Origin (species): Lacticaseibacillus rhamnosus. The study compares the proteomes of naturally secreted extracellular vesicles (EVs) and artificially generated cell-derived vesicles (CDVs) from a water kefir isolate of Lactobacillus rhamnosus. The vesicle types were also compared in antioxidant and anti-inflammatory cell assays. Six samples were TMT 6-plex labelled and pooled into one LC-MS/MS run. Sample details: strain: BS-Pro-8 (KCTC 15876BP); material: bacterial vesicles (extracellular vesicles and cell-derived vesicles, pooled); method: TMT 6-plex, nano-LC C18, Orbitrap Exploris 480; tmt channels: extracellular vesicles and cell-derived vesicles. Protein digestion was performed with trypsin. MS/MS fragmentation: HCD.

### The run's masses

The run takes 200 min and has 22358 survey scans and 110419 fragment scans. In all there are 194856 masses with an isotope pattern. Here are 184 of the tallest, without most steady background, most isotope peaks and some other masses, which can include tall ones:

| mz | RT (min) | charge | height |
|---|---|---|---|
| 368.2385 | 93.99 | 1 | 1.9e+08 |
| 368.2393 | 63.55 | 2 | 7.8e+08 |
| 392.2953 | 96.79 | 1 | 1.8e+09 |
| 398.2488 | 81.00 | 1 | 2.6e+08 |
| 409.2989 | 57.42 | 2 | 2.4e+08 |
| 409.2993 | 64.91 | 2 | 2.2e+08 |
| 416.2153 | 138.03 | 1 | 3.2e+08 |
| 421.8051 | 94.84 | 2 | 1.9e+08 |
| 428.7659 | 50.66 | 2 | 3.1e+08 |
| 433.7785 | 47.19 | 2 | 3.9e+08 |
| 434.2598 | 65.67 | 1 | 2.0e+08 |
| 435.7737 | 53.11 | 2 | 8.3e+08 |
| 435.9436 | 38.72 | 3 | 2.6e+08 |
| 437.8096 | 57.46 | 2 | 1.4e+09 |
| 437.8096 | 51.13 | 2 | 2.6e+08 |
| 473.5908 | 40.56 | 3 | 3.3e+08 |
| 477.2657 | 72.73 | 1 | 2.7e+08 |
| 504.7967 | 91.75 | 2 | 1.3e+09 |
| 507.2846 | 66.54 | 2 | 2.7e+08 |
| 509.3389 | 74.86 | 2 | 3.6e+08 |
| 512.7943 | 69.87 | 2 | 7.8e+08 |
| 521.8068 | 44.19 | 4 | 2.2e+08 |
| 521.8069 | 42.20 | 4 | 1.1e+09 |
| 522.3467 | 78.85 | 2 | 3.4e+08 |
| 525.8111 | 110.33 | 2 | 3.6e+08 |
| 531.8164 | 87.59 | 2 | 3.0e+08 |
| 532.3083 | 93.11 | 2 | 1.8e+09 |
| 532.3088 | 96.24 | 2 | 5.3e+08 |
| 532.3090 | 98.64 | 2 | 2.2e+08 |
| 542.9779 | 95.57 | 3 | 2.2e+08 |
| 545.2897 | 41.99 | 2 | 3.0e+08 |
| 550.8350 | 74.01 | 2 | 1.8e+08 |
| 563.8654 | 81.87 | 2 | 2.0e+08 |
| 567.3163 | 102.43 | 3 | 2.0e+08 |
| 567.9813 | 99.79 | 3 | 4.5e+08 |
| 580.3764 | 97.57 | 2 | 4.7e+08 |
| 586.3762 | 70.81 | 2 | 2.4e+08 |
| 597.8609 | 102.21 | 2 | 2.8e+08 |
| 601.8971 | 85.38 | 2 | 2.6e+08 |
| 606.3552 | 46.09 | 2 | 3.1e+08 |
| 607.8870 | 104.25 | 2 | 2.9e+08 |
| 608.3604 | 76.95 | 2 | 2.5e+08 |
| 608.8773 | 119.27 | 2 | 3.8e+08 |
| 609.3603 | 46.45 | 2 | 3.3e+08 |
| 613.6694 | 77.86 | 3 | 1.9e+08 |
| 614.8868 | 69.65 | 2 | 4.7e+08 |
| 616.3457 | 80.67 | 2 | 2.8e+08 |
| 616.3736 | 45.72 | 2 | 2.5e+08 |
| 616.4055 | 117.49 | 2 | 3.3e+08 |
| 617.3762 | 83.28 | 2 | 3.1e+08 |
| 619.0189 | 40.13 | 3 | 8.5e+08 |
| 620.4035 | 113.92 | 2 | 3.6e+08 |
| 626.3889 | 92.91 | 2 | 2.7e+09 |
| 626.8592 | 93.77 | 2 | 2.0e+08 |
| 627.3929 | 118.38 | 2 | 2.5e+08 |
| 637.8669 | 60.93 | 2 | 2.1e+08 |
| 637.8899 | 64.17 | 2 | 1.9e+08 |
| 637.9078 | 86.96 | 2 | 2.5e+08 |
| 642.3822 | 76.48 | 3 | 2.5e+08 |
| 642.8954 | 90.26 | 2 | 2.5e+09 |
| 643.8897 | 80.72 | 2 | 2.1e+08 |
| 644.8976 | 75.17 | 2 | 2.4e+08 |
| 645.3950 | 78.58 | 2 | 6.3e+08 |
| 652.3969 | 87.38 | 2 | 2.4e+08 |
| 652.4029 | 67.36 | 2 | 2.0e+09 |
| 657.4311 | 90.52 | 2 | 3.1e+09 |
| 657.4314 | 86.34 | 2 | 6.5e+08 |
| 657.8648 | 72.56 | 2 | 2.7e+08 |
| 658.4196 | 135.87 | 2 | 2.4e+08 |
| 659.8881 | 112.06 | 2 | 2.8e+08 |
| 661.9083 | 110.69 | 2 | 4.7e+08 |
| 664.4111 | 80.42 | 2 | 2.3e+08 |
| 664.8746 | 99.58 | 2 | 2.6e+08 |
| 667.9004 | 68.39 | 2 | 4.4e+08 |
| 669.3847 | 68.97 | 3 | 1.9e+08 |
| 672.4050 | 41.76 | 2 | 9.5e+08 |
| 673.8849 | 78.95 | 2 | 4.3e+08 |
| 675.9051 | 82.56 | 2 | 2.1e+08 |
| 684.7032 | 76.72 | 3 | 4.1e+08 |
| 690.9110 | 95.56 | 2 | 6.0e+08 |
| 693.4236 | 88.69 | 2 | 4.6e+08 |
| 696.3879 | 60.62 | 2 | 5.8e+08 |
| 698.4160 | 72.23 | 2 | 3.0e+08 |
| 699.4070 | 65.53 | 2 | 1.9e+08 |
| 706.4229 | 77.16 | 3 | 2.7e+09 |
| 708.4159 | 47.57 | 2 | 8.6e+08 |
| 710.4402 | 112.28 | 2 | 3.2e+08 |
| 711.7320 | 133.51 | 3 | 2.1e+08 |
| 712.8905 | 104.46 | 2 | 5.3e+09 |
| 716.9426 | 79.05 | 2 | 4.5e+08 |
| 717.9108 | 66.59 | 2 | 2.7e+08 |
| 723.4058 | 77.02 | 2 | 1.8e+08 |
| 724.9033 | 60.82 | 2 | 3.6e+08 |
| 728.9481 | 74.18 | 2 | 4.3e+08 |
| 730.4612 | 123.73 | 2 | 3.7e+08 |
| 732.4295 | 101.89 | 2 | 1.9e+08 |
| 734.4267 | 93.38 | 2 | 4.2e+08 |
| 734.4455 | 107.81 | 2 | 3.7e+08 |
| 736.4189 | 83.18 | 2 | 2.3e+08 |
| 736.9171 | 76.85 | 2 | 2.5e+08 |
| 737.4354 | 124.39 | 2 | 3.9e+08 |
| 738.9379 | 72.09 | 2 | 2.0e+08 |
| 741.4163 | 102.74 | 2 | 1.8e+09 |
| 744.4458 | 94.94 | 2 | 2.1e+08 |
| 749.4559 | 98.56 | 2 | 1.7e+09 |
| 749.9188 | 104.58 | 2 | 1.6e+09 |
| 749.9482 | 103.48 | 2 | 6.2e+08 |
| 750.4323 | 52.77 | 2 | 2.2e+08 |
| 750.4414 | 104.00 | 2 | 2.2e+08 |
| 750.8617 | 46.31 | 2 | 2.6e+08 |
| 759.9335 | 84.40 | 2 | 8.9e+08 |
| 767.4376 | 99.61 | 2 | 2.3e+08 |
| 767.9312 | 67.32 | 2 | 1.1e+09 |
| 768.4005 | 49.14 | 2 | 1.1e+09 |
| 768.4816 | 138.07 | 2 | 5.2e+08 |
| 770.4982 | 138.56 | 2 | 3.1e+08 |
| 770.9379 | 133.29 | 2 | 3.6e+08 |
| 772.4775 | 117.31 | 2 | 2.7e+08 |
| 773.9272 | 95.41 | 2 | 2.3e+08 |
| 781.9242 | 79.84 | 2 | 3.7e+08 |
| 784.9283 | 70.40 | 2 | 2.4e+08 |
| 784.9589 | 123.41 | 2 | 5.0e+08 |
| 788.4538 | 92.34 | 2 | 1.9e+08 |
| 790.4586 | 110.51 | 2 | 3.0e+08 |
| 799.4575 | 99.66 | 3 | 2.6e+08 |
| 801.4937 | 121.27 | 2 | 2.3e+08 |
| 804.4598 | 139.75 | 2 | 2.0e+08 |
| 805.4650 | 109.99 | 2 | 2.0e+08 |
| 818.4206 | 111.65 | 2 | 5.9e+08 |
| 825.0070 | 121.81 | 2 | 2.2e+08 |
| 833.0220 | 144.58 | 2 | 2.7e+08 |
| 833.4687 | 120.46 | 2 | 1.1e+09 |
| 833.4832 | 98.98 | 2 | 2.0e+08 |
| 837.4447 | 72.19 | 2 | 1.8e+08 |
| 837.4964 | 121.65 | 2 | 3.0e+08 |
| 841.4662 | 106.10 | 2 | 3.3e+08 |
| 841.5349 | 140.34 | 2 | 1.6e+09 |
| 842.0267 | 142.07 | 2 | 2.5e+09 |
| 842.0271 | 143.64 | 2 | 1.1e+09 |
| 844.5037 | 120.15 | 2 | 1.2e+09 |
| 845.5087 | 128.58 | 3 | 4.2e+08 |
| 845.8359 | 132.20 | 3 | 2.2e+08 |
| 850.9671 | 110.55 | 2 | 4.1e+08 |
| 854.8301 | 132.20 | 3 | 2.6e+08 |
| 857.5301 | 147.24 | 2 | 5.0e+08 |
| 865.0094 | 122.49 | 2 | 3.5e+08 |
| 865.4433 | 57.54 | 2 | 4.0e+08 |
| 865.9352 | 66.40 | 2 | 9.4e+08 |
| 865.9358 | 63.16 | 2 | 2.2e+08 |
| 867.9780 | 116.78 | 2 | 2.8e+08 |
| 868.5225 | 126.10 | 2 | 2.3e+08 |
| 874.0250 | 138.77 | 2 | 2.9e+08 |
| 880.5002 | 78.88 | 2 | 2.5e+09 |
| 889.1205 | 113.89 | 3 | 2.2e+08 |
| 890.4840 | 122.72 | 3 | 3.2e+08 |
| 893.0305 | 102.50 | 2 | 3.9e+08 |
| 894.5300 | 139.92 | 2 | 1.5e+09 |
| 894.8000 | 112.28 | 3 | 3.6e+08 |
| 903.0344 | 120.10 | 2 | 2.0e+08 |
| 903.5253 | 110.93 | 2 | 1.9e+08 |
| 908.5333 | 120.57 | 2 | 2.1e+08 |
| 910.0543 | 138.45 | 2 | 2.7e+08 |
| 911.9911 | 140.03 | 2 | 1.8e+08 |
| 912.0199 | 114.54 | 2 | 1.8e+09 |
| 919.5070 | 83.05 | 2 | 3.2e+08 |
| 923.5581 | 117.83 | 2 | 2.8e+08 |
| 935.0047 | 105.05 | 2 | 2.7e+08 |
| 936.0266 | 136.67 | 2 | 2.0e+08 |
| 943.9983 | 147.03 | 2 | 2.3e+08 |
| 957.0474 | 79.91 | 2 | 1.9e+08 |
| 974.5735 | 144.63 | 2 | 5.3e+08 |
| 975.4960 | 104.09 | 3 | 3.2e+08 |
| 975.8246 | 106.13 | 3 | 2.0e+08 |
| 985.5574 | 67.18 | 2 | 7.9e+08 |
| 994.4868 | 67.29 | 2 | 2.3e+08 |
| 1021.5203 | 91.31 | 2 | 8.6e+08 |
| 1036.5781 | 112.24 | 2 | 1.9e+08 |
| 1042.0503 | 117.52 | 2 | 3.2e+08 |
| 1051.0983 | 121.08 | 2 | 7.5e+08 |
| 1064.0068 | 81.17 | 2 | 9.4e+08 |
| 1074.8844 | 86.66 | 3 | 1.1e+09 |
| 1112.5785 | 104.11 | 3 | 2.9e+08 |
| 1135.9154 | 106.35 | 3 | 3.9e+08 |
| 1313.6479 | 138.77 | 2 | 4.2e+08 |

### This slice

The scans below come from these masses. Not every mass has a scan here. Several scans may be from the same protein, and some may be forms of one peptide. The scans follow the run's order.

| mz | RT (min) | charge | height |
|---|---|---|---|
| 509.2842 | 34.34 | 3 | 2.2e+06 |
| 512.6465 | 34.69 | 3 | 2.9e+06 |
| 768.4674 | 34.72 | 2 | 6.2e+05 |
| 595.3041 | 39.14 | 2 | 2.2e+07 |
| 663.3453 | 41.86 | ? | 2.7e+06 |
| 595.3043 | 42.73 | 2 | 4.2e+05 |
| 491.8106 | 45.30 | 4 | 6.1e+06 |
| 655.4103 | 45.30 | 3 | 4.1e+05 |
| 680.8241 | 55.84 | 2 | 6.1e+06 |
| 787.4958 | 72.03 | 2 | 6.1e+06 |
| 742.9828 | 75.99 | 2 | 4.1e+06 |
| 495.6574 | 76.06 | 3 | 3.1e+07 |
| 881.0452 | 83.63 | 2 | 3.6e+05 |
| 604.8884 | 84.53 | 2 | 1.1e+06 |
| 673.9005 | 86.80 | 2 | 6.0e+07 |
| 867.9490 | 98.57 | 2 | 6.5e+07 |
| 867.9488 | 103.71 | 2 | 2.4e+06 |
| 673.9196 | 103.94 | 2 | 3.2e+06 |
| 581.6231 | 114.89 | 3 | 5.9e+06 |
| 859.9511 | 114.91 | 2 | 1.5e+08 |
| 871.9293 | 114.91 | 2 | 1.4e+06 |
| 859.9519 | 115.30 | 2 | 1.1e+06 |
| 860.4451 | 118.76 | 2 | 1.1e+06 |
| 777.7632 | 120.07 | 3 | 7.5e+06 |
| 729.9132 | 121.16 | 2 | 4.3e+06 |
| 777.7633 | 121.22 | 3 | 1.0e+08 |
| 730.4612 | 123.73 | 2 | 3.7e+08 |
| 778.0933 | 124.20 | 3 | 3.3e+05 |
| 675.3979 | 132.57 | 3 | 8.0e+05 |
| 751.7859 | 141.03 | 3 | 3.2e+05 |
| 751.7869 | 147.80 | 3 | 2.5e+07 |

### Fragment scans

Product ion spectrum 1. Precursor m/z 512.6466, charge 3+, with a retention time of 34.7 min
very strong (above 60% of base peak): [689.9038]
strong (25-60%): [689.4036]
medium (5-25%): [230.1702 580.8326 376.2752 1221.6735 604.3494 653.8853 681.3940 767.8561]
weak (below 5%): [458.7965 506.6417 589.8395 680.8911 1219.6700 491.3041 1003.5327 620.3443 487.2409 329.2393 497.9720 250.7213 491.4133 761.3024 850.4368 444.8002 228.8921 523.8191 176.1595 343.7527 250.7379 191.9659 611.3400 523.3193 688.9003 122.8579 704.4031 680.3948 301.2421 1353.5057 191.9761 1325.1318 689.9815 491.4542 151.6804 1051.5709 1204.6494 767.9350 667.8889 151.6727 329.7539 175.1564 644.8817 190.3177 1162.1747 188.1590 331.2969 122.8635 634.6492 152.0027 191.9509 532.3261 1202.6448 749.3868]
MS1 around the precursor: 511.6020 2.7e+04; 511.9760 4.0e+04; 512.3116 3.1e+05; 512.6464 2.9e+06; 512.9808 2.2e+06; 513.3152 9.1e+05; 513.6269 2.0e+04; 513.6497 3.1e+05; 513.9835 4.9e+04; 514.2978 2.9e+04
Likeliest peptide: (+229.16)-VK(+229.16)TEEDK(+229.16)
Probability correct: 99%
Ion assignments: y1 376.2752 | y2 491.3041 | y3 620.3443 | y4 749.3868 | y5 850.4368 | y6++ 604.3494 | b1 329.2393 | b2++ 343.7527 | b4++ 458.7965 | b5++ 523.3193 | b6++ 580.8326 | a1 301.2421 | p-H2O+++ 506.6417 | whole tag 230.1702 | b5++ M+1 523.8191

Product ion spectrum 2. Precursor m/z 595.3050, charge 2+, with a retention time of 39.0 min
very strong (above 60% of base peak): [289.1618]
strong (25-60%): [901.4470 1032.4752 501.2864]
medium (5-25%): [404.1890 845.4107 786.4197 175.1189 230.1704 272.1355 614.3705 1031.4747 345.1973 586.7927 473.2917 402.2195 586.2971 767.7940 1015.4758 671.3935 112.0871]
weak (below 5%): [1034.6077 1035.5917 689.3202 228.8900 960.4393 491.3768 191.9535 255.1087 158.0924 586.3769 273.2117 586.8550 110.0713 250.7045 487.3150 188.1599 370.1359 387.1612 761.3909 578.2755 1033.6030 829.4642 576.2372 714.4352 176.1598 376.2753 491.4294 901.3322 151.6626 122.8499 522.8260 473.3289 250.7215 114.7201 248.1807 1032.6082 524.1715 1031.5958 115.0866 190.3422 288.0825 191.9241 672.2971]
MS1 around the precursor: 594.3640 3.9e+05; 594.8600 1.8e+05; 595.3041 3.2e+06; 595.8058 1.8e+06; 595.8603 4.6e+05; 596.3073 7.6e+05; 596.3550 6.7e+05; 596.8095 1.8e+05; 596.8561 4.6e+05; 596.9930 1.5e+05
Likeliest peptide: (+229.16)-DGVIGDDNR
Probability correct: 99%
Ion assignments: y1 175.1189 | y2 289.1618 | y3 404.1890 | y5 576.2372 | y6 689.3202 | y8 845.4107 | b1 345.1973 | b2 402.2195 | b3 501.2864 | b4 614.3705 | b5 671.3935 | b6 786.4197 | b7 901.4470 | y1-NH3 158.0924 | y2-NH3 272.1355 | y3-NH3 387.1612 | y6-NH3 672.2971 | a3 473.2917 | a4 586.3769 | p-H2O++ 586.2971 | p-NH3++ 586.7927 | internal GDD 288.0825 | immonium R-NH3 112.0871 | whole tag 230.1704

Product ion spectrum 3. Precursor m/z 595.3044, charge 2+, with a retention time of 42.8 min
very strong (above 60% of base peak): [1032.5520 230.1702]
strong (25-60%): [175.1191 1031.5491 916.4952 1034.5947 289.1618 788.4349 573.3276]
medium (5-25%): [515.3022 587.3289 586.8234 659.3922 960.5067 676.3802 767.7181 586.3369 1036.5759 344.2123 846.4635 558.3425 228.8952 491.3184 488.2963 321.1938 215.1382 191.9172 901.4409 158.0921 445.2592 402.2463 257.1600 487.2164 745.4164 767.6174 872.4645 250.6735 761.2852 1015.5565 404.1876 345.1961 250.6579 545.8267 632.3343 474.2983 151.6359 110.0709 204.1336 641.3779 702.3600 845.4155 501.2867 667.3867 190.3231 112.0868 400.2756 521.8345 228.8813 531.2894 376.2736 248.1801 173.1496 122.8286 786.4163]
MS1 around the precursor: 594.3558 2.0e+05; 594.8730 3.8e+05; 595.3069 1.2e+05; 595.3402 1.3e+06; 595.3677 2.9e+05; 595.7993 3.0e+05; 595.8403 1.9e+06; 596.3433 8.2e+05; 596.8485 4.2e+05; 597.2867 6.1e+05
Same precursor as scan 2, but 4 min later. Recurring here: scan 2's b1, b3, b6, b7, y1, y2, y3 and y8.
Likeliest peptide: (+229.16)-DGVIGDDNR
Probability correct: 90%
Ion assignments: y1 175.1191 | y2 289.1618 | y3 404.1876 | y8 845.4155 | b1 345.1961 | b3 501.2867 | b6 786.4163 | b7 901.4409 | y1-NH3 158.0921 | immonium R-NH3 112.0868 | whole tag 230.1702

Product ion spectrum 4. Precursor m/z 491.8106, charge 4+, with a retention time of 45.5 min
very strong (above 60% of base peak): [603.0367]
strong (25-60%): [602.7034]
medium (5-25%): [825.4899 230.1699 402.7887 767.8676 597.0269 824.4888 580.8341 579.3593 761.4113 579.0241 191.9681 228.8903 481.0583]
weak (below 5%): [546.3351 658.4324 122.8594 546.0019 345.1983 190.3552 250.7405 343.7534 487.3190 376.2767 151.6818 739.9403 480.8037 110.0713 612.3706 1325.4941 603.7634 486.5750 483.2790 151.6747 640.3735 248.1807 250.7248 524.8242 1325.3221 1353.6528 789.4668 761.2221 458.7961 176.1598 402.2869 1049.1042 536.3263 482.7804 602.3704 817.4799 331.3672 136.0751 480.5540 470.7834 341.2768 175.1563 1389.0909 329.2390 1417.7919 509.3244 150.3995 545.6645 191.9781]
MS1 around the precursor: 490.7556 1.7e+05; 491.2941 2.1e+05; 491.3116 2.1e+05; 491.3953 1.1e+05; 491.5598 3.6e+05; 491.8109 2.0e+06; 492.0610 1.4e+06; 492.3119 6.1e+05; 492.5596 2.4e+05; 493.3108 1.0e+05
Relative to scan 1, this peptide measures about 428.30 Da heavier. Shared peaks include scan 1's b1, b2++, b4++, b6++ and y1.
Likeliest peptide: (+229.16)-VK(+229.16)TEEDK(+229.16)AK(+229.16)
Probability correct: 90%
Ion assignments: y1 376.2767 | y3++ 402.7887 | y5++ 524.8242 | y8+++ 546.0019 | b1 329.2390 | b2++ 343.7534 | b4++ 458.7961 | b6++ 580.8341 | whole tag 230.1699 | y8+++ M+1 546.3351

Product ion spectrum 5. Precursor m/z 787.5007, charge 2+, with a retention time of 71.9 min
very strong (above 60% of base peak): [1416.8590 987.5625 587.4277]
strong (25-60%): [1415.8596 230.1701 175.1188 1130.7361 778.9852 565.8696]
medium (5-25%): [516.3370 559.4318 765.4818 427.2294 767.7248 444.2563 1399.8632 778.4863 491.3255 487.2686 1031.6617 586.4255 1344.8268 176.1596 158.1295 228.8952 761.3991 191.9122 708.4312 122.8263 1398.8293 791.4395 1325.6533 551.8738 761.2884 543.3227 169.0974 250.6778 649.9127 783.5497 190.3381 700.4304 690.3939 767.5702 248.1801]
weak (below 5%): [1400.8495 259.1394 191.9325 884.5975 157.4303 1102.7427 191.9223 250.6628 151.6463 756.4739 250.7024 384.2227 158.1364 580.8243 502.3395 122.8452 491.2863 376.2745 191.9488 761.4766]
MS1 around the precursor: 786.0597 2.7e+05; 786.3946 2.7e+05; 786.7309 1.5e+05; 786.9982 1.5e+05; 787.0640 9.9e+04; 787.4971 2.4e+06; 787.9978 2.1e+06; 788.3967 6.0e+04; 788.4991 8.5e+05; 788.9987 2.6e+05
Likeliest peptide: (+229.16)-K(+229.16)PVTFVPATR
Probability correct: 99%
Ion assignments: y1 175.1188 | y4 444.2563 | y5 543.3227 | y6 690.3939 | y7 791.4395 | y9 987.5625 | b1 587.4277 | b3 783.5497 | b4 884.5975 | b5 1031.6617 | b5++ 516.3370 | b6 1130.7361 | b6++ 565.8696 | b8++ 649.9127 | b9 1399.8632 | y2-NH3 259.1394 | y4-NH3 427.2294 | a1 559.4318 | a6 1102.7427 | p-H2O++ 778.4863 | p-NH3++ 778.9852 | internal PA 169.0974 | whole tag 230.1701

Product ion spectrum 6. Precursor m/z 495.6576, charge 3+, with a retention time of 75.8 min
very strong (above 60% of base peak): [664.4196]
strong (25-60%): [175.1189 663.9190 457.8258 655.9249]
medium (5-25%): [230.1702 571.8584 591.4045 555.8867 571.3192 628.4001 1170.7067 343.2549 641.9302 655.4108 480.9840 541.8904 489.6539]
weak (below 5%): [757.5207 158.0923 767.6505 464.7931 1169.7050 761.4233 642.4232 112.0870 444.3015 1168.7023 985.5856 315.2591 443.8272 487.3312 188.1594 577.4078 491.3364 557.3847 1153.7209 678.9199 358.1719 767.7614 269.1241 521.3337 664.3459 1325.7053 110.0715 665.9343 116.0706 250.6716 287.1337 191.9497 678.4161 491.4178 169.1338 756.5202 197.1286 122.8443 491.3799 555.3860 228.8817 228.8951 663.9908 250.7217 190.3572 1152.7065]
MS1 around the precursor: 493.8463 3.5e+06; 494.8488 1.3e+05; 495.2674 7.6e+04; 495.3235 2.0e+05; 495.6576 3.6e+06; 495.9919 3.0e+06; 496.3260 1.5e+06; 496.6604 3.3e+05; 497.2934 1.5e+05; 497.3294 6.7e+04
Likeliest peptide: (+229.16)-LTLK(+229.16)PVAER
Probability correct: 99%
Ion assignments: y1 175.1189 | y5 571.3192 | y6++ 464.7931 | y7++ 521.3337 | y8++ 571.8584 | b1 343.2549 | b2 444.3015 | b3 557.3847 | b4++ 457.8258 | b6++ 555.8867 | b7++ 591.4045 | b8++ 655.9249 | y1-NH3 158.0923 | y2-NH3 287.1337 | y3-NH3 358.1719 | a1 315.2591 | p-H2O+++ 489.6539 | immonium R-NH3 112.0870 | whole tag 230.1702

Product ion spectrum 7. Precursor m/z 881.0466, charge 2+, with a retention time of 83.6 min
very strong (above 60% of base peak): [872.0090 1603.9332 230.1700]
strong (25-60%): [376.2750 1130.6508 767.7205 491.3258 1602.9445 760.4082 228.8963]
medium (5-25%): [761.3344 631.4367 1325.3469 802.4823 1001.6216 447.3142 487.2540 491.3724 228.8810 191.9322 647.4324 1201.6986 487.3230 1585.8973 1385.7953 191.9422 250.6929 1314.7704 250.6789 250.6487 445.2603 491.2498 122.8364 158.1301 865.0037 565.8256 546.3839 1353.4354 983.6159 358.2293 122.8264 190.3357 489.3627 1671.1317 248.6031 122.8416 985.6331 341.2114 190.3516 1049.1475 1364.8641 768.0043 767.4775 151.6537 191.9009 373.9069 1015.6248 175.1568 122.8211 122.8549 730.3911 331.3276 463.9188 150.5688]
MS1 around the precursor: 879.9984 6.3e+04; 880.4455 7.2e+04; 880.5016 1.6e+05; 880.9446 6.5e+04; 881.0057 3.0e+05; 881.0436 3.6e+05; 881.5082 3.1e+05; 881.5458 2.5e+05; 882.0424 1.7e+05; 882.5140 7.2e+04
Likeliest peptide: (+229.16)-GK(+229.16)ELEDAIAK(+229.16)
Probability correct: 50%
Ion assignments: y1 376.2750 | y2 447.3142 | y4 631.4367 | b5 1015.6248 | b6 1130.6508 | b6++ 565.8256 | b7 1201.6986 | b8 1314.7704 | b9 1385.7953 | whole tag 230.1700

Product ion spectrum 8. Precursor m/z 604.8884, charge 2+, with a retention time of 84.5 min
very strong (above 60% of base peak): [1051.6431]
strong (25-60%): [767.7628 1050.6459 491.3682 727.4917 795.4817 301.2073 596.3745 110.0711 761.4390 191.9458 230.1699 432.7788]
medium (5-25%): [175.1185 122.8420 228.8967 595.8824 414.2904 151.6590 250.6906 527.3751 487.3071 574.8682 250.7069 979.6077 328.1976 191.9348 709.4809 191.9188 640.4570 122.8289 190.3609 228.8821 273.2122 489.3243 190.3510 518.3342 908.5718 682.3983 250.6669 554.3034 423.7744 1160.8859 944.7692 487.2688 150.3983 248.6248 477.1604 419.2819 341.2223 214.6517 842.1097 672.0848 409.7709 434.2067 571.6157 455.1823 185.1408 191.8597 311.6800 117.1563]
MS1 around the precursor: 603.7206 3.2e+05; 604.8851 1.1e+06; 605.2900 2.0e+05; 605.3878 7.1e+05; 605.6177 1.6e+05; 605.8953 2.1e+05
Likeliest peptide: (+229.16)-AILLSHLGR
Probability correct: 99%
Ion assignments: y1 175.1185 | y6 682.3983 | y7 795.4817 | y8 908.5718 | b1 301.2073 | b2 414.2904 | b3 527.3751 | b4 640.4570 | b5 727.4917 | b6++ 432.7788 | b7++ 489.3243 | y3-NH3 328.1976 | b5-H2O 709.4809 | b6-H2O++ 423.7744 | a1 273.2122 | p-H2O++ 595.8824 | p-NH3++ 596.3745 | immonium H 110.0711 | whole tag 230.1699

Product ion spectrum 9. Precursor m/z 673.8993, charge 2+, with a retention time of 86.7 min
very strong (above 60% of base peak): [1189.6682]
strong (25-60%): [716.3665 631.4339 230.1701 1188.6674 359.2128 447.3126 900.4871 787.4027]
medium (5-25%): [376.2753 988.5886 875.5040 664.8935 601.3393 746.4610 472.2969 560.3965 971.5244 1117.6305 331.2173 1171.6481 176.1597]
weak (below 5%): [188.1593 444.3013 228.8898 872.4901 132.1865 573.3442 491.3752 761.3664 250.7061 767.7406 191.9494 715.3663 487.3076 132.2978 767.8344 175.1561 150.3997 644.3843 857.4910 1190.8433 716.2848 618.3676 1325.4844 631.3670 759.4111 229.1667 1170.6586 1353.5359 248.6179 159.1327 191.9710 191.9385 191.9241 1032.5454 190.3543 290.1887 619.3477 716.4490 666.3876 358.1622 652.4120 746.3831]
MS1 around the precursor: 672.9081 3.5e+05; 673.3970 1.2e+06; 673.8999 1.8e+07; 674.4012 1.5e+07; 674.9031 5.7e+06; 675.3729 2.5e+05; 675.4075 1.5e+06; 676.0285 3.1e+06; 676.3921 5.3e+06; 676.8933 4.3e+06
Likeliest peptide: (+229.16)-ELEDAIAK(+229.16)
Probability correct: 99%
Ion assignments: y1 376.2753 | y2 447.3126 | y3 560.3965 | y4 631.4339 | y5 746.4610 | y6 875.5040 | y7 988.5886 | b1 359.2128 | b2 472.2969 | b3 601.3393 | b4 716.3665 | b5 787.4027 | b6 900.4871 | b7 971.5244 | y6-H2O 857.4910 | a1 331.2173 | a2 444.3013 | a3 573.3442 | a5 759.4111 | a6 872.4901 | p-H2O++ 664.8935 | internal LED 358.1622 | whole tag 230.1701

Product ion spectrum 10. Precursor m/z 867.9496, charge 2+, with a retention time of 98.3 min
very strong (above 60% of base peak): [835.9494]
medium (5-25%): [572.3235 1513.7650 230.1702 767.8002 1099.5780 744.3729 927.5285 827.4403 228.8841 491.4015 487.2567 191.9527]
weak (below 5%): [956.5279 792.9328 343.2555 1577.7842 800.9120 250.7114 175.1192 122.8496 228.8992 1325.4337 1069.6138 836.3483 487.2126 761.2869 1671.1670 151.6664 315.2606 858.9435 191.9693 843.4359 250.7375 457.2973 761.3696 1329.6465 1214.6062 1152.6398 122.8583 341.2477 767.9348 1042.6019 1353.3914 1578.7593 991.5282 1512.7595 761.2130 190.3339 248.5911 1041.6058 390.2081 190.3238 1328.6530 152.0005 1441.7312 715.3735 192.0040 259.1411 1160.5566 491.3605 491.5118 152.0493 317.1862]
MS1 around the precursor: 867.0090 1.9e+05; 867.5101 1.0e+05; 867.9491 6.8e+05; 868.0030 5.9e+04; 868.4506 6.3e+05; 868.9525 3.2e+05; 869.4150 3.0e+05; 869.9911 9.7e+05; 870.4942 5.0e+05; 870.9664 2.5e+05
Likeliest peptide: (+229.16)-LNDGDVLLM(+15.99)ENTR
Probability correct: 99%
Ion assignments: y1 175.1192 | y3 390.2081 | y8 991.5282 | b1 343.2555 | b2 457.2973 | b3 572.3235 | b5 744.3729 | b6 843.4359 | b7 956.5279 | b8 1069.6138 | y2-NH3 259.1411 | y6-CH4SO 715.3735 | y6-H2O 761.3696 | y8-CH4SO 927.5285 | y8-H2O++ 487.2567 | y10-CH4SO 1099.5780 | y11-CH4SO 1214.6062 | b9-CH4SO 1152.6398 | b10-NH3 1328.6530 | b11-H2O 1441.7312 | a1 315.2606 | p-CH4SO++ 835.9494 | p-H2O++ 858.9435 | whole tag 230.1702 | b10-NH3 M+1 1329.6465

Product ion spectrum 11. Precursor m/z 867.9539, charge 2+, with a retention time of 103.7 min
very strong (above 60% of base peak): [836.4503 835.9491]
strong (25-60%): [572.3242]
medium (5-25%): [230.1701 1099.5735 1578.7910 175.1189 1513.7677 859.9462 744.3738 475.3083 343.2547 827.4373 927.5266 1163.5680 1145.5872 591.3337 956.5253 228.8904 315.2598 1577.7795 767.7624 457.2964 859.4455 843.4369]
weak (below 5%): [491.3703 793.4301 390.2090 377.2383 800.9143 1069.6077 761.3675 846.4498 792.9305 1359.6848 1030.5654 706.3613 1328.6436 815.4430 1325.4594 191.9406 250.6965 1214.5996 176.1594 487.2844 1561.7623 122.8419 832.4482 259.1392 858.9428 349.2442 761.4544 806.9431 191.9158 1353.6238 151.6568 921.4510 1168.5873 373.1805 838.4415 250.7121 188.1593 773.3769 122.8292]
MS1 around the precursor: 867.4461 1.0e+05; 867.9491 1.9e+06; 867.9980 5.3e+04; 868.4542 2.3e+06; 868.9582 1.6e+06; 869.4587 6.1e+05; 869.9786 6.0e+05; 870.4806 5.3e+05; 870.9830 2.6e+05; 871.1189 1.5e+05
Same precursor as scan 10, but 5 min later. Recurring here: that scan's b2, b3, b5, b6, b7, b8, y1 and y3.
Likeliest peptide: (+229.16)-LNDGDVLLM(+15.99)ENTR
Probability correct: 99%
Ion assignments: y1 175.1189 | y3 390.2090 | y10 1163.5680 | b1 343.2547 | b2 457.2964 | b3 572.3242 | b5 744.3738 | b6 843.4369 | b7 956.5253 | b8 1069.6077 | y2-NH3 259.1392 | y3-NH3 373.1805 | y6-H2O 761.3675 | y8-CH4SO 927.5266 | y10-CH4SO 1099.5735 | y11-CH4SO 1214.5996 | y12-CH4SO 1328.6436 | a1 315.2598 | a6 815.4430 | p-CH4SO++ 835.9491 | p-H2O++ 858.9428 | whole tag 230.1701 | p-CH4SO++ M+1 836.4503 | p-H2O++ M+1 859.4455 | p-H2O++ M+2 859.9462

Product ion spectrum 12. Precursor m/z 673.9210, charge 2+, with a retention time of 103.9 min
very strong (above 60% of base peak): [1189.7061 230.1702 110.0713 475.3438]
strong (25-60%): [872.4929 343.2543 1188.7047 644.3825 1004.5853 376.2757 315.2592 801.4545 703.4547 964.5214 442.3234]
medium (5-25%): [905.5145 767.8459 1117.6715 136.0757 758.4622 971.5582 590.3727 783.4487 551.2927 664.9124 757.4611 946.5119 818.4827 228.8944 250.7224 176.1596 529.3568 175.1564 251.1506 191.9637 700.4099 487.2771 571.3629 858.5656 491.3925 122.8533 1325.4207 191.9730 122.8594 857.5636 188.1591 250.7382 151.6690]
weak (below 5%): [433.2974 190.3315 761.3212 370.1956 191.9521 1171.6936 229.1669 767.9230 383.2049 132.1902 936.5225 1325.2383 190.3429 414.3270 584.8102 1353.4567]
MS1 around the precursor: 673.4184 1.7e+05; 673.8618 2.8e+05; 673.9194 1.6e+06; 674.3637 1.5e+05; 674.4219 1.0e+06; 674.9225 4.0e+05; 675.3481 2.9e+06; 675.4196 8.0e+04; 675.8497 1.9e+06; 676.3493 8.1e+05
Likeliest peptide: (+229.16)-IVSDLDVK(+229.16)
Probability correct: 99%
Ion assignments: y1 376.2757 | y2 475.3438 | y3 590.3727 | y4 703.4547 | y5 818.4827 | y6 905.5145 | y7 1004.5853 | b1 343.2543 | b2 442.3234 | b3 529.3568 | b4 644.3825 | b5 757.4611 | b6 872.4929 | b7 971.5582 | y5-NH3 801.4545 | a1 315.2592 | a2 414.3270 | p-H2O++ 664.9124 | whole tag 230.1702

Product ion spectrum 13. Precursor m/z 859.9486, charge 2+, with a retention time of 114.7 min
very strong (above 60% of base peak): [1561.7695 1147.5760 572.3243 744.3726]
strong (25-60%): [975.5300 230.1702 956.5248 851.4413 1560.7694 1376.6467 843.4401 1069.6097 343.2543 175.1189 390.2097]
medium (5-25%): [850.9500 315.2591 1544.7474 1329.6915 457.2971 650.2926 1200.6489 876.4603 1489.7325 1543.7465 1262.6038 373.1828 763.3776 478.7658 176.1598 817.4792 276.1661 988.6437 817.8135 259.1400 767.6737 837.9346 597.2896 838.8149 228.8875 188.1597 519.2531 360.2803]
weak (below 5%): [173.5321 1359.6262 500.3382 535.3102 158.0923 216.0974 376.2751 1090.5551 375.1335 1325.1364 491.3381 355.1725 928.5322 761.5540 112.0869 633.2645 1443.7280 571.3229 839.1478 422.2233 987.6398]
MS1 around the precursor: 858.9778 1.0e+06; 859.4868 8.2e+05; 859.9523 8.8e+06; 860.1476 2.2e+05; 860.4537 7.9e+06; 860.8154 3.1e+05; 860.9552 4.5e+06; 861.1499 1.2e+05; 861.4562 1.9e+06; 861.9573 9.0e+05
Against scan 10, this peptide measures about 16.00 Da lighter. Recurring here: that scan's b2, b3, b5, b6, b7, b8, y1 and y3. Shifted by that mass: that scan's y8 to 975.5300.
Likeliest peptide: (+229.16)-LNDGDVLLMENTR
Probability correct: 99%
Ion assignments: y1 175.1189 | y2 276.1661 | y3 390.2097 | y4 519.2531 | y5 650.2926 | y6 763.3776 | y7 876.4603 | y8 975.5300 | y9 1090.5551 | y10 1147.5760 | y11 1262.6038 | y12 1376.6467 | b1 343.2543 | b2 457.2971 | b3 572.3243 | b5 744.3726 | b6 843.4401 | b7 956.5248 | b8 1069.6097 | b9 1200.6489 | b10 1329.6915 | b11 1443.7280 | y1-NH3 158.0923 | y2-NH3 259.1400 | y3-NH3 373.1828 | y5-NH3 633.2645 | y12-NH3 1359.6262 | a1 315.2591 | a7 928.5322 | p-H2O++ 850.9500 | p-NH3++ 851.4413 | internal NT 216.0974 | internal MEN 375.1335 | immonium R-NH3 112.0869 | whole tag 230.1702

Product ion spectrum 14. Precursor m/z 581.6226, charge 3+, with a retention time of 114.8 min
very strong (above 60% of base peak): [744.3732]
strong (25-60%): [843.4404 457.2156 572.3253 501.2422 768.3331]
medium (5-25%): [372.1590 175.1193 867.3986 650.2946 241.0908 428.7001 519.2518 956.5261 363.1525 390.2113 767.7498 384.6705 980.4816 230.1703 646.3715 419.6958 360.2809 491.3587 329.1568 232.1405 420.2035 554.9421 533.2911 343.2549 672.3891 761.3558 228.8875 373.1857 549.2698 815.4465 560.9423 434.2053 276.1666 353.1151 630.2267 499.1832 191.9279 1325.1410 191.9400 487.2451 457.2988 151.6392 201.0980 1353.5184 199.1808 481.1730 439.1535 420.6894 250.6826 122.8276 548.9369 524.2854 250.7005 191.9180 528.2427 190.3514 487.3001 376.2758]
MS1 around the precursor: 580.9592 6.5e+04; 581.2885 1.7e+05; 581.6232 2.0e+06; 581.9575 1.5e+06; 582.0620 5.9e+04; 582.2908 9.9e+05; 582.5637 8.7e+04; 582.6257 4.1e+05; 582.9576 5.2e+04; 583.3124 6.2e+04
Compared with scan 13, the neutral mass is about 23.96 Da heavier. Shared peaks include scan 13's b1, b2, b3, y1, y2, y3, y4 and y5. Shifted by that mass: that scan's b5 to 768.3331, b6 to 867.3986, b7 to 980.4816.
Likeliest peptide: (+229.16)-LNDGDVLLMENTR plus an aluminium ion in place of three protons (+23.958 Da), site not determined
Probability correct: 90%
Ion assignments: y1 175.1193 | y2 276.1666 | y3 390.2113 | y4 519.2518 | y5 650.2946 | b1 343.2549 | b2 457.2988 | b3 572.3253 | b5 768.3331 | b6 867.3986 | b7 980.4816 | y3-NH3 373.1857 | y4-H2O 501.2422 | whole tag 230.1703

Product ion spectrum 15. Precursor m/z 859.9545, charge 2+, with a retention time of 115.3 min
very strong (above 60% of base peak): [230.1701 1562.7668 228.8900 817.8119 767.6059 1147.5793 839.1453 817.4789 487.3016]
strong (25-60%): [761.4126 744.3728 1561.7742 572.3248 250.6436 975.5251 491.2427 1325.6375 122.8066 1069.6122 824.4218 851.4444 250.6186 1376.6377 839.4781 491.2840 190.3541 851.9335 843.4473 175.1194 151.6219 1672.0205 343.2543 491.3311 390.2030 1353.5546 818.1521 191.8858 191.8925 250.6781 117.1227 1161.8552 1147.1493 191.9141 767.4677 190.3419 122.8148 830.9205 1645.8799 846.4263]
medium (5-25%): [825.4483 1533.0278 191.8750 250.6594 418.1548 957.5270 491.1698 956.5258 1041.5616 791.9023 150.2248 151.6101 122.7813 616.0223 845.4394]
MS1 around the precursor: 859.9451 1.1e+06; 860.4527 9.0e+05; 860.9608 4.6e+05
The same precursor as scan 13. The peaks in common include that scan's b5, b6, b7, b8, y1, y8, y10 and y12.
Likeliest peptide: (+229.16)-LNDGDVLLMENTR
Probability correct: 99%
Ion assignments: y1 175.1194 | y8 975.5251 | y10 1147.5793 | y12 1376.6377 | b1 343.2543 | b3 572.3248 | b5 744.3728 | b6 843.4473 | b7 956.5258 | b8 1069.6122 | y8-H2O 957.5270 | p-NH3++ 851.4444 | whole tag 230.1701

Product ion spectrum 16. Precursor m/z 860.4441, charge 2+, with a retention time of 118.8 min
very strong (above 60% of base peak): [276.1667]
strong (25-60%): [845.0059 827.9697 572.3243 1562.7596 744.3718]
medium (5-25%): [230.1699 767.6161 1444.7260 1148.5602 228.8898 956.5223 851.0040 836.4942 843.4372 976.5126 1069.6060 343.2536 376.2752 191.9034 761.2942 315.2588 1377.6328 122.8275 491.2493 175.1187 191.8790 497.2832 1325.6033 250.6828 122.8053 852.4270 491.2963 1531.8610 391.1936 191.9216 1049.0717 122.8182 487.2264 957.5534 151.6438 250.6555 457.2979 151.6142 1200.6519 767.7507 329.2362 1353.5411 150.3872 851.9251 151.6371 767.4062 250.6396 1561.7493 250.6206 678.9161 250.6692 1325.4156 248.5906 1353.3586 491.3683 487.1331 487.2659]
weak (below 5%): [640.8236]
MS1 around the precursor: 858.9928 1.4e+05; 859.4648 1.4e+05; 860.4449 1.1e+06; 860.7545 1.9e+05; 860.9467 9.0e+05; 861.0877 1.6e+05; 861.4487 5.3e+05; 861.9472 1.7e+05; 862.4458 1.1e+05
Relative to scan 15, this peptide measures about 0.98 Da heavier. The peaks in common include that scan's b1, b3, b5, b6, b7, b8 and y1. Moved by the same mass: that scan's y8 to 976.5126, y10 to 1148.5602, y12 to 1377.6328.
Likeliest peptide: (+229.16)-LNDGDVLLMEN(+0.98)TR
Probability correct: 99%
Ion assignments: y1 175.1187 | y2 276.1667 | y3 391.1936 | y8 976.5126 | y10 1148.5602 | y12 1377.6328 | b1 343.2536 | b2 457.2979 | b3 572.3243 | b5 744.3718 | b6 843.4372 | b7 956.5223 | b8 1069.6060 | b9 1200.6519 | b11 1444.7260 | a1 315.2588 | p-NH3++ 851.9251 | whole tag 230.1699 | p-NH3++ M+1 852.4270

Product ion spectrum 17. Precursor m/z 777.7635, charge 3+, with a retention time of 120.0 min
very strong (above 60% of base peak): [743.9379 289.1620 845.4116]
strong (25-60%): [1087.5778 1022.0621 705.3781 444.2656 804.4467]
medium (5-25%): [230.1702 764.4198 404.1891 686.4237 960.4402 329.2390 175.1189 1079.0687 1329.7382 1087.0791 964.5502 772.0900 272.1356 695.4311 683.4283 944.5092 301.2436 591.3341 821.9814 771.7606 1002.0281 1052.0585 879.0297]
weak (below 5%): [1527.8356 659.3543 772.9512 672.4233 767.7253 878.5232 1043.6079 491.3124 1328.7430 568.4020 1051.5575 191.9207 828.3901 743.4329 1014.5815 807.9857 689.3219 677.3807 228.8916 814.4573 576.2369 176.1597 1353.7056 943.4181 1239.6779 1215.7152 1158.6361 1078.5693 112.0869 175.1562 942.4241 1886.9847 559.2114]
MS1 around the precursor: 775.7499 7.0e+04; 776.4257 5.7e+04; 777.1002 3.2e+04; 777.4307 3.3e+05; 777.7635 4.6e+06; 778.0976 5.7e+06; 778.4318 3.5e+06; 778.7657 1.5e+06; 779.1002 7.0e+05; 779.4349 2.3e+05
Compared with scan 2, this peptide measures about 1141.67 Da heavier. Recurring here: scan 2's y1, y2, y3, y5, y6 and y8.
Likeliest peptide: (+229.16)-VDFNVPIK(+229.16)DGVIGDDNR
Probability correct: 99%
Ion assignments: y1 175.1189 | y2 289.1620 | y3 404.1891 | y5 576.2369 | y6 689.3219 | y8 845.4116 | y9 960.4402 | y10++ 659.3543 | y12 1527.8356 | y12++ 764.4198 | y15++ 944.5092 | y16++ 1002.0281 | b1 329.2390 | b2 444.2656 | b3 591.3341 | b4 705.3781 | b5 804.4467 | b7 1014.5815 | b8++ 686.4237 | b9++ 743.9379 | b11++ 821.9814 | b12++ 878.5232 | b14++ 964.5502 | b15++ 1022.0621 | y2-NH3 272.1356 | y5-NH3 559.2114 | y8-NH3 828.3901 | y9-H2O 942.4241 | y9-NH3 943.4181 | a1 301.2436 | a4 677.3807 | p-H2O+++ 771.7606 | p-NH3+++ 772.0900 | internal PIK(+229.16) 568.4020 | internal PIK(+229.16)D 683.4283 | immonium R-NH3 112.0869 | whole tag 230.1702 | b12++ M+1 879.0297

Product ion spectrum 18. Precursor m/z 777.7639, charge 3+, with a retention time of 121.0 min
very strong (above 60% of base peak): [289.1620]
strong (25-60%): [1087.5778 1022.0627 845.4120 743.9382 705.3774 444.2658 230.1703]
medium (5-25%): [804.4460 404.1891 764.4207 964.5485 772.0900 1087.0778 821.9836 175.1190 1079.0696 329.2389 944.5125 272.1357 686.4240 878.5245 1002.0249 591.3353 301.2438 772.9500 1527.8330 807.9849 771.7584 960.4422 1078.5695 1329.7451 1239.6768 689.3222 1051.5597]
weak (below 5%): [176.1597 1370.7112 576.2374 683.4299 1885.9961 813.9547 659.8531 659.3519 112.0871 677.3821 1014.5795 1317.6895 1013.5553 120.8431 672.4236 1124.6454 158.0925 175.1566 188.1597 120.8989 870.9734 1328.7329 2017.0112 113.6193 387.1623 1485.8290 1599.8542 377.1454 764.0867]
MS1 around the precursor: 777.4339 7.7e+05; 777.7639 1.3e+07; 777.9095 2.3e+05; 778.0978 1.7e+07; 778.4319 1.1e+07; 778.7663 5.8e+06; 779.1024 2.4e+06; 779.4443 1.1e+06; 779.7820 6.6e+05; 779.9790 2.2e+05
Same precursor as scan 17. Recurring here: scan 17's y6, y8, y9, y10++, y12, y12++, y15++ and y16++.
Likeliest peptide: (+229.16)-VDFNVPIK(+229.16)DGVIGDDNR
Probability correct: 99%
Ion assignments: y1 175.1190 | y2 289.1620 | y3 404.1891 | y5 576.2374 | y6 689.3222 | y8 845.4120 | y9 960.4422 | y10 1317.6895 | y10++ 659.3519 | y12 1527.8330 | y12++ 764.4207 | y13++ 813.9547 | y14++ 870.9734 | y15++ 944.5125 | y16++ 1002.0249 | b1 329.2389 | b2 444.2658 | b3 591.3353 | b4 705.3774 | b5 804.4460 | b7 1014.5795 | b8++ 686.4240 | b9++ 743.9382 | b11++ 821.9836 | b12++ 878.5245 | b14++ 964.5485 | b15++ 1022.0627 | y1-NH3 158.0925 | y2-NH3 272.1357 | y3-NH3 387.1623 | b15-NH3++ 1013.5553 | a1 301.2438 | a4 677.3821 | p-H2O+++ 771.7584 | p-NH3+++ 772.0900 | internal DFN 377.1454 | internal PIK(+229.16)D 683.4299 | immonium R-NH3 112.0871 | whole tag 230.1703 | y10++ M+1 659.8531

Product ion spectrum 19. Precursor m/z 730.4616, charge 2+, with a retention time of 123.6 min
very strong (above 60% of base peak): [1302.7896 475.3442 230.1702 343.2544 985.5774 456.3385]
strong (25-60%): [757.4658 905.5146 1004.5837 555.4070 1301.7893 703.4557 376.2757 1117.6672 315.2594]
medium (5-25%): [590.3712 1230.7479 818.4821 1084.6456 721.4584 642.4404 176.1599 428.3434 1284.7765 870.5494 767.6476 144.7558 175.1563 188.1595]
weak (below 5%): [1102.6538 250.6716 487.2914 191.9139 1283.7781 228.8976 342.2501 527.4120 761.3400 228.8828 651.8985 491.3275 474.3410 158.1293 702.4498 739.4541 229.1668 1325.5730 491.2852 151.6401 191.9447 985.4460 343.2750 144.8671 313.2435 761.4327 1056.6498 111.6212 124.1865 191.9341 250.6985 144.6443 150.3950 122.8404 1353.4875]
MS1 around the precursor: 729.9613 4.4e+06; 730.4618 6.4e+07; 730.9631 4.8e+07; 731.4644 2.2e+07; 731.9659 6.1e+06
Against scan 12, the neutral mass is about 113.08 Da heavier. Shared peaks include scan 12's b1, y1, y2, y3, y4, y5, y6 and y7. Moved by the same mass: that scan's b2 to 555.4070 (b3 here), b3 to 642.4404 (b4 here), b4 to 757.4658 (b5 here), b5 to 870.5494 (b6 here), b6 to 985.5774 (b7 here).
Likeliest peptide: (+229.16)-LIVSDLDVK(+229.16)
Probability correct: 99%
Ion assignments: y1 376.2757 | y2 475.3442 | y3 590.3712 | y4 703.4557 | y5 818.4821 | y6 905.5146 | y7 1004.5837 | y8 1117.6672 | b1 343.2544 | b2 456.3385 | b3 555.4070 | b4 642.4404 | b5 757.4658 | b6 870.5494 | b7 985.5774 | b8 1084.6456 | b5-H2O 739.4541 | a1 315.2594 | a2 428.3434 | a3 527.4120 | a8 1056.6498 | p-H2O++ 721.4584 | whole tag 230.1702

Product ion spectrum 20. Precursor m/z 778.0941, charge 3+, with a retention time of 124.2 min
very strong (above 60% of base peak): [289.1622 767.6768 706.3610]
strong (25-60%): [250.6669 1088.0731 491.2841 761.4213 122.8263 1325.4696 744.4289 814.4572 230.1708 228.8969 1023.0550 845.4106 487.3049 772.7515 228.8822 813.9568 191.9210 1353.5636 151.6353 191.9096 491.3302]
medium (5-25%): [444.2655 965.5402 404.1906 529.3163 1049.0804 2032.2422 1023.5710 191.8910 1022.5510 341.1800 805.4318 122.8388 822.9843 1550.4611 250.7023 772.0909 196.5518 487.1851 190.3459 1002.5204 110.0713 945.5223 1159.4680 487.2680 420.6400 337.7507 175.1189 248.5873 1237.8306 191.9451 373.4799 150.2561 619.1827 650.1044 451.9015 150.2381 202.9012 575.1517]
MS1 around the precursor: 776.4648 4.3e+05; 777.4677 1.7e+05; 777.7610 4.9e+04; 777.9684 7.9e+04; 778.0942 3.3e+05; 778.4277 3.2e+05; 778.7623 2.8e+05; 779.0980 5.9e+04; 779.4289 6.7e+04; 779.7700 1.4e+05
Relative to scan 18, the neutral mass is about 0.99 Da heavier. The peaks in common include scan 18's b2, y1, y2, y3, y8 and y13++. Moved by the same mass, divided by the ion's charge: scan 18's b4 to 706.3610, b5 to 805.4318, b9++ to 744.4289, b15++ to 1022.5510, y16++ to 1002.5204.
Likeliest peptide: (+229.16)-VDFN(+0.98)VPIK(+229.16)DGVIGDDNR
Probability correct: 99%
Ion assignments: y1 175.1189 | y2 289.1622 | y3 404.1906 | y8 845.4106 | y13++ 813.9568 | y16++ 1002.5204 | b2 444.2655 | b4 706.3610 | b5 805.4318 | b9++ 744.4289 | b15++ 1022.5510 | p-H2O+++ 772.0909 | whole tag 230.1708 | y13++ M+1 814.4572 | b15++ M+1 1023.0550

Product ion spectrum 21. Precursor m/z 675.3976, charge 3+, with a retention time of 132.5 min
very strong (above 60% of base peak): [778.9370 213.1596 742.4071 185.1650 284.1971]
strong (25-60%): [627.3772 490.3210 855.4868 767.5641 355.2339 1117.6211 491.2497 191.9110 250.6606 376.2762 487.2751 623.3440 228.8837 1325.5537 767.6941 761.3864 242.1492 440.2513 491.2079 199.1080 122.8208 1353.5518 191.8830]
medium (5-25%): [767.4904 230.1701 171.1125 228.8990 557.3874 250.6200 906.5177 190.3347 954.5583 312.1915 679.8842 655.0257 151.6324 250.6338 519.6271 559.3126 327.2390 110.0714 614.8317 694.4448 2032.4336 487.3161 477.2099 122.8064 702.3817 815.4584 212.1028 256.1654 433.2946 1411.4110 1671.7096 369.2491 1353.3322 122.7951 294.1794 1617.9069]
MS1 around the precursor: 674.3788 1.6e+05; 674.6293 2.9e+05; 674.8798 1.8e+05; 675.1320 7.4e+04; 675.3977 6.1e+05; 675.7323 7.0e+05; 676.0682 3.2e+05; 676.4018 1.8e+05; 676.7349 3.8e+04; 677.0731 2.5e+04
Likeliest peptide: IVAALPTIQYVIDHGGK(+229.16)
Probability correct: 99%
Ion assignments: y1 376.2762 | y2 433.2946 | y3 490.3210 | y4 627.3772 | y5 742.4071 | y6 855.4868 | y7 954.5583 | y8 1117.6211 | y8++ 559.3126 | y9++ 623.3440 | y10++ 679.8842 | y12++ 778.9370 | y15++ 906.5177 | b2 213.1596 | b3 284.1971 | b4 355.2339 | y9-NH3++ 614.8317 | a2 185.1650 | a4 327.2390 | internal VA 171.1125 | internal PT 199.1080 | internal IQ 242.1492 | internal AAL 256.1654 | internal LPT-H2O 294.1794 | internal LPT 312.1915 | internal PTIQ 440.2513 | internal YVID 491.2497 | internal PTIQYV 702.3817 | immonium H 110.0714 | whole tag 230.1701

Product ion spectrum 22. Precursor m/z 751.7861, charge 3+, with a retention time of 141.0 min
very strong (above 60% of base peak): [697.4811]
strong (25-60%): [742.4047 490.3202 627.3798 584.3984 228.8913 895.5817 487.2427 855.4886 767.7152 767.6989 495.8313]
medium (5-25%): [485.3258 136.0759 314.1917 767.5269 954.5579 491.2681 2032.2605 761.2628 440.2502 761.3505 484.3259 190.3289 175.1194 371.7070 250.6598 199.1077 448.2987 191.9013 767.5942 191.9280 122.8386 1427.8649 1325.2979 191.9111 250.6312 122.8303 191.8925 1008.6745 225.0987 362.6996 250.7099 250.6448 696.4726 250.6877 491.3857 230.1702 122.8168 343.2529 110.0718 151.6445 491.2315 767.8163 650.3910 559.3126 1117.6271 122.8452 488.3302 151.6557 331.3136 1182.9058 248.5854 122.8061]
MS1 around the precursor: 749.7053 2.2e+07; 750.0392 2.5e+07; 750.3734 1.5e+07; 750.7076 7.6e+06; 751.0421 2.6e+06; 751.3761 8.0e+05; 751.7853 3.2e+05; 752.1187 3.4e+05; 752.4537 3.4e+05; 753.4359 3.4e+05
Relative to scan 21, this peptide measures about 229.17 Da heavier. Shared peaks include that scan's y3, y4, y5, y6, y7, y8 and y8++. Shifted by that mass: scan 21's b4 to 584.3984.
Likeliest peptide: (+229.16)-IVAALPTIQYVIDHGGK(+229.16)
Probability correct: 99%
Ion assignments: y3 490.3202 | y4 627.3798 | y4++ 314.1917 | y5 742.4047 | y5++ 371.7070 | y6 855.4886 | y7 954.5579 | y8 1117.6271 | y8++ 559.3126 | b1 343.2529 | b4 584.3984 | b5 697.4811 | b7 895.5817 | b8 1008.6745 | y5-H2O++ 362.6996 | internal PT 199.1077 | internal PTIQ 440.2502 | immonium H 110.0718 | immonium Y 136.0759 | whole tag 230.1702

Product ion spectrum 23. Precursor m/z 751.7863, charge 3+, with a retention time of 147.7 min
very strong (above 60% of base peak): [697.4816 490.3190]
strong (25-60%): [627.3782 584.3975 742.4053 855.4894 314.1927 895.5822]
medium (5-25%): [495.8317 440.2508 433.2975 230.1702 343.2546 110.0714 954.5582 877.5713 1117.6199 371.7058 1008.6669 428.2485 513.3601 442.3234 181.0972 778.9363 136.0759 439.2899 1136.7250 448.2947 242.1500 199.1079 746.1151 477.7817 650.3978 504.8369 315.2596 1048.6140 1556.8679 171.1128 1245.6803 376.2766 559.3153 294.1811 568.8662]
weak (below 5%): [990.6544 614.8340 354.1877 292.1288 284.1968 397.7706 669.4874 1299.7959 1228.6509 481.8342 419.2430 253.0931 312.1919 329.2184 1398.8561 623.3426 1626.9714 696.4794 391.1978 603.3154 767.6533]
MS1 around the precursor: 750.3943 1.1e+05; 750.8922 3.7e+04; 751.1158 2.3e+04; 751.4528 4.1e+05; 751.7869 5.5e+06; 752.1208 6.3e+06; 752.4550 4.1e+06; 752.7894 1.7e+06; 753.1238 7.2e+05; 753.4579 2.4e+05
Same precursor as scan 22, but 7 min later. Recurring here: that scan's y4, y4++, y5, y5++, y6, y7, y8 and y8++.
Likeliest peptide: (+229.16)-IVAALPTIQYVIDHGGK(+229.16)
Probability correct: 99%
Ion assignments: y1 376.2766 | y2 433.2975 | y3 490.3190 | y4 627.3782 | y4++ 314.1927 | y5 742.4053 | y5++ 371.7058 | y6 855.4894 | y6++ 428.2485 | y7 954.5582 | y7++ 477.7817 | y8 1117.6199 | y8++ 559.3153 | y9 1245.6803 | y9++ 623.3426 | y12 1556.8679 | y12++ 778.9363 | b1 343.2546 | b2 442.3234 | b3 513.3601 | b4 584.3975 | b5 697.4816 | b7 895.5822 | b8 1008.6669 | b9 1136.7250 | b10 1299.7959 | b11 1398.8561 | b13 1626.9714 | y6-H2O++ 419.2430 | y9-NH3 1228.6509 | y9-NH3++ 614.8340 | b7-H2O 877.5713 | b8-H2O 990.6544 | a1 315.2596 | a5 669.4874 | p-NH3+++ 746.1151 | internal VA 171.1128 | internal PT-H2O 181.0972 | internal PT 199.1079 | internal IQ 242.1500 | internal DH 253.0931 | internal QY 292.1288 | internal LPT-H2O 294.1811 | internal LPT 312.1919 | internal QYV 391.1978 | internal PTIQ 440.2508 | internal PTIQY 603.3154 | immonium H 110.0714 | immonium Y 136.0759 | whole tag 230.1702

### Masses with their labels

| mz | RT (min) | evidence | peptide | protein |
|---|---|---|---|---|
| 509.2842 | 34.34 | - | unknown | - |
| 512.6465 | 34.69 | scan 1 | (+229.16)-VK(+229.16)TEEDK(+229.16) | pgk |
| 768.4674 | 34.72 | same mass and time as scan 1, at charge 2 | (+229.16)-VK(+229.16)TEEDK(+229.16) | pgk |
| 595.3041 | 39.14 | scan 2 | (+229.16)-DGVIGDDNR | pgk |
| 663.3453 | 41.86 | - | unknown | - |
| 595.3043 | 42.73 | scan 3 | (+229.16)-DGVIGDDNR | pgk |
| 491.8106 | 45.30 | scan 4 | (+229.16)-VK(+229.16)TEEDK(+229.16)AK(+229.16) | pgk |
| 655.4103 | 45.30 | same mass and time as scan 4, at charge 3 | (+229.16)-VK(+229.16)TEEDK(+229.16)AK(+229.16) | pgk |
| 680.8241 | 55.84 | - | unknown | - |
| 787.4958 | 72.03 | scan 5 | (+229.16)-K(+229.16)PVTFVPATR | pgk |
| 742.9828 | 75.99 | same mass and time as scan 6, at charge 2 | (+229.16)-LTLK(+229.16)PVAER | pgk |
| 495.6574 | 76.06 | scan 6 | (+229.16)-LTLK(+229.16)PVAER | pgk |
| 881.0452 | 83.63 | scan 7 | (+229.16)-GK(+229.16)ELEDAIAK(+229.16) (uncertain) | pgk, if the peptide is right |
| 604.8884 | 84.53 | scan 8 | (+229.16)-AILLSHLGR | pgk |
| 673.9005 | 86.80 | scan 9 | (+229.16)-ELEDAIAK(+229.16) | pgk |
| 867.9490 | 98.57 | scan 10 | (+229.16)-LNDGDVLLM(+15.99)ENTR | pgk |
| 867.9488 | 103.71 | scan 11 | (+229.16)-LNDGDVLLM(+15.99)ENTR | pgk |
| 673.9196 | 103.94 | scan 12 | (+229.16)-IVSDLDVK(+229.16) | pgk |
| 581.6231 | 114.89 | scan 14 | (+229.16)-LNDGDVLLMENTR, carrying an aluminium ion in place of three protons (+23.958 Da) at an undetermined site | pgk |
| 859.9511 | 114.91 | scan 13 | (+229.16)-LNDGDVLLMENTR | pgk |
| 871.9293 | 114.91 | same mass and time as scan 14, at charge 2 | (+229.16)-LNDGDVLLMENTR with an aluminium ion in place of three protons (+23.958 Da) (unlocalised) | pgk |
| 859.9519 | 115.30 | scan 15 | (+229.16)-LNDGDVLLMENTR | pgk |
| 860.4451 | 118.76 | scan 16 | (+229.16)-LNDGDVLLMEN(+0.98)TR | pgk |
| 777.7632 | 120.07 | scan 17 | (+229.16)-VDFNVPIK(+229.16)DGVIGDDNR | pgk |
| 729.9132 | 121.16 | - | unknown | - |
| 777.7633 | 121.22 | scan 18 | (+229.16)-VDFNVPIK(+229.16)DGVIGDDNR | pgk |
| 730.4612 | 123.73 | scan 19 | (+229.16)-LIVSDLDVK(+229.16) | pgk |
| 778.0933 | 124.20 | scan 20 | (+229.16)-VDFN(+0.98)VPIK(+229.16)DGVIGDDNR | pgk |
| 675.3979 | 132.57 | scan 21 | IVAALPTIQYVIDHGGK(+229.16) | pgk |
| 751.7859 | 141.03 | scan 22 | (+229.16)-IVAALPTIQYVIDHGGK(+229.16) | pgk |
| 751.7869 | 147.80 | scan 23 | (+229.16)-IVAALPTIQYVIDHGGK(+229.16) | pgk |

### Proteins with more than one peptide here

- Scans 1, 2, 3, 4, 5, 6, 8, 9, 10, 11, 12, 13, 14, 15, 16, 17, 18, 19, 20, 21, 22 and 23: 12 peptides of Phosphoglycerate kinase (pgk, A0A0E3D3P6). These scans cover residues 4-12, 20-80, 87-96 and 99-119 of its 396 residues. Scan 7 may belong here too.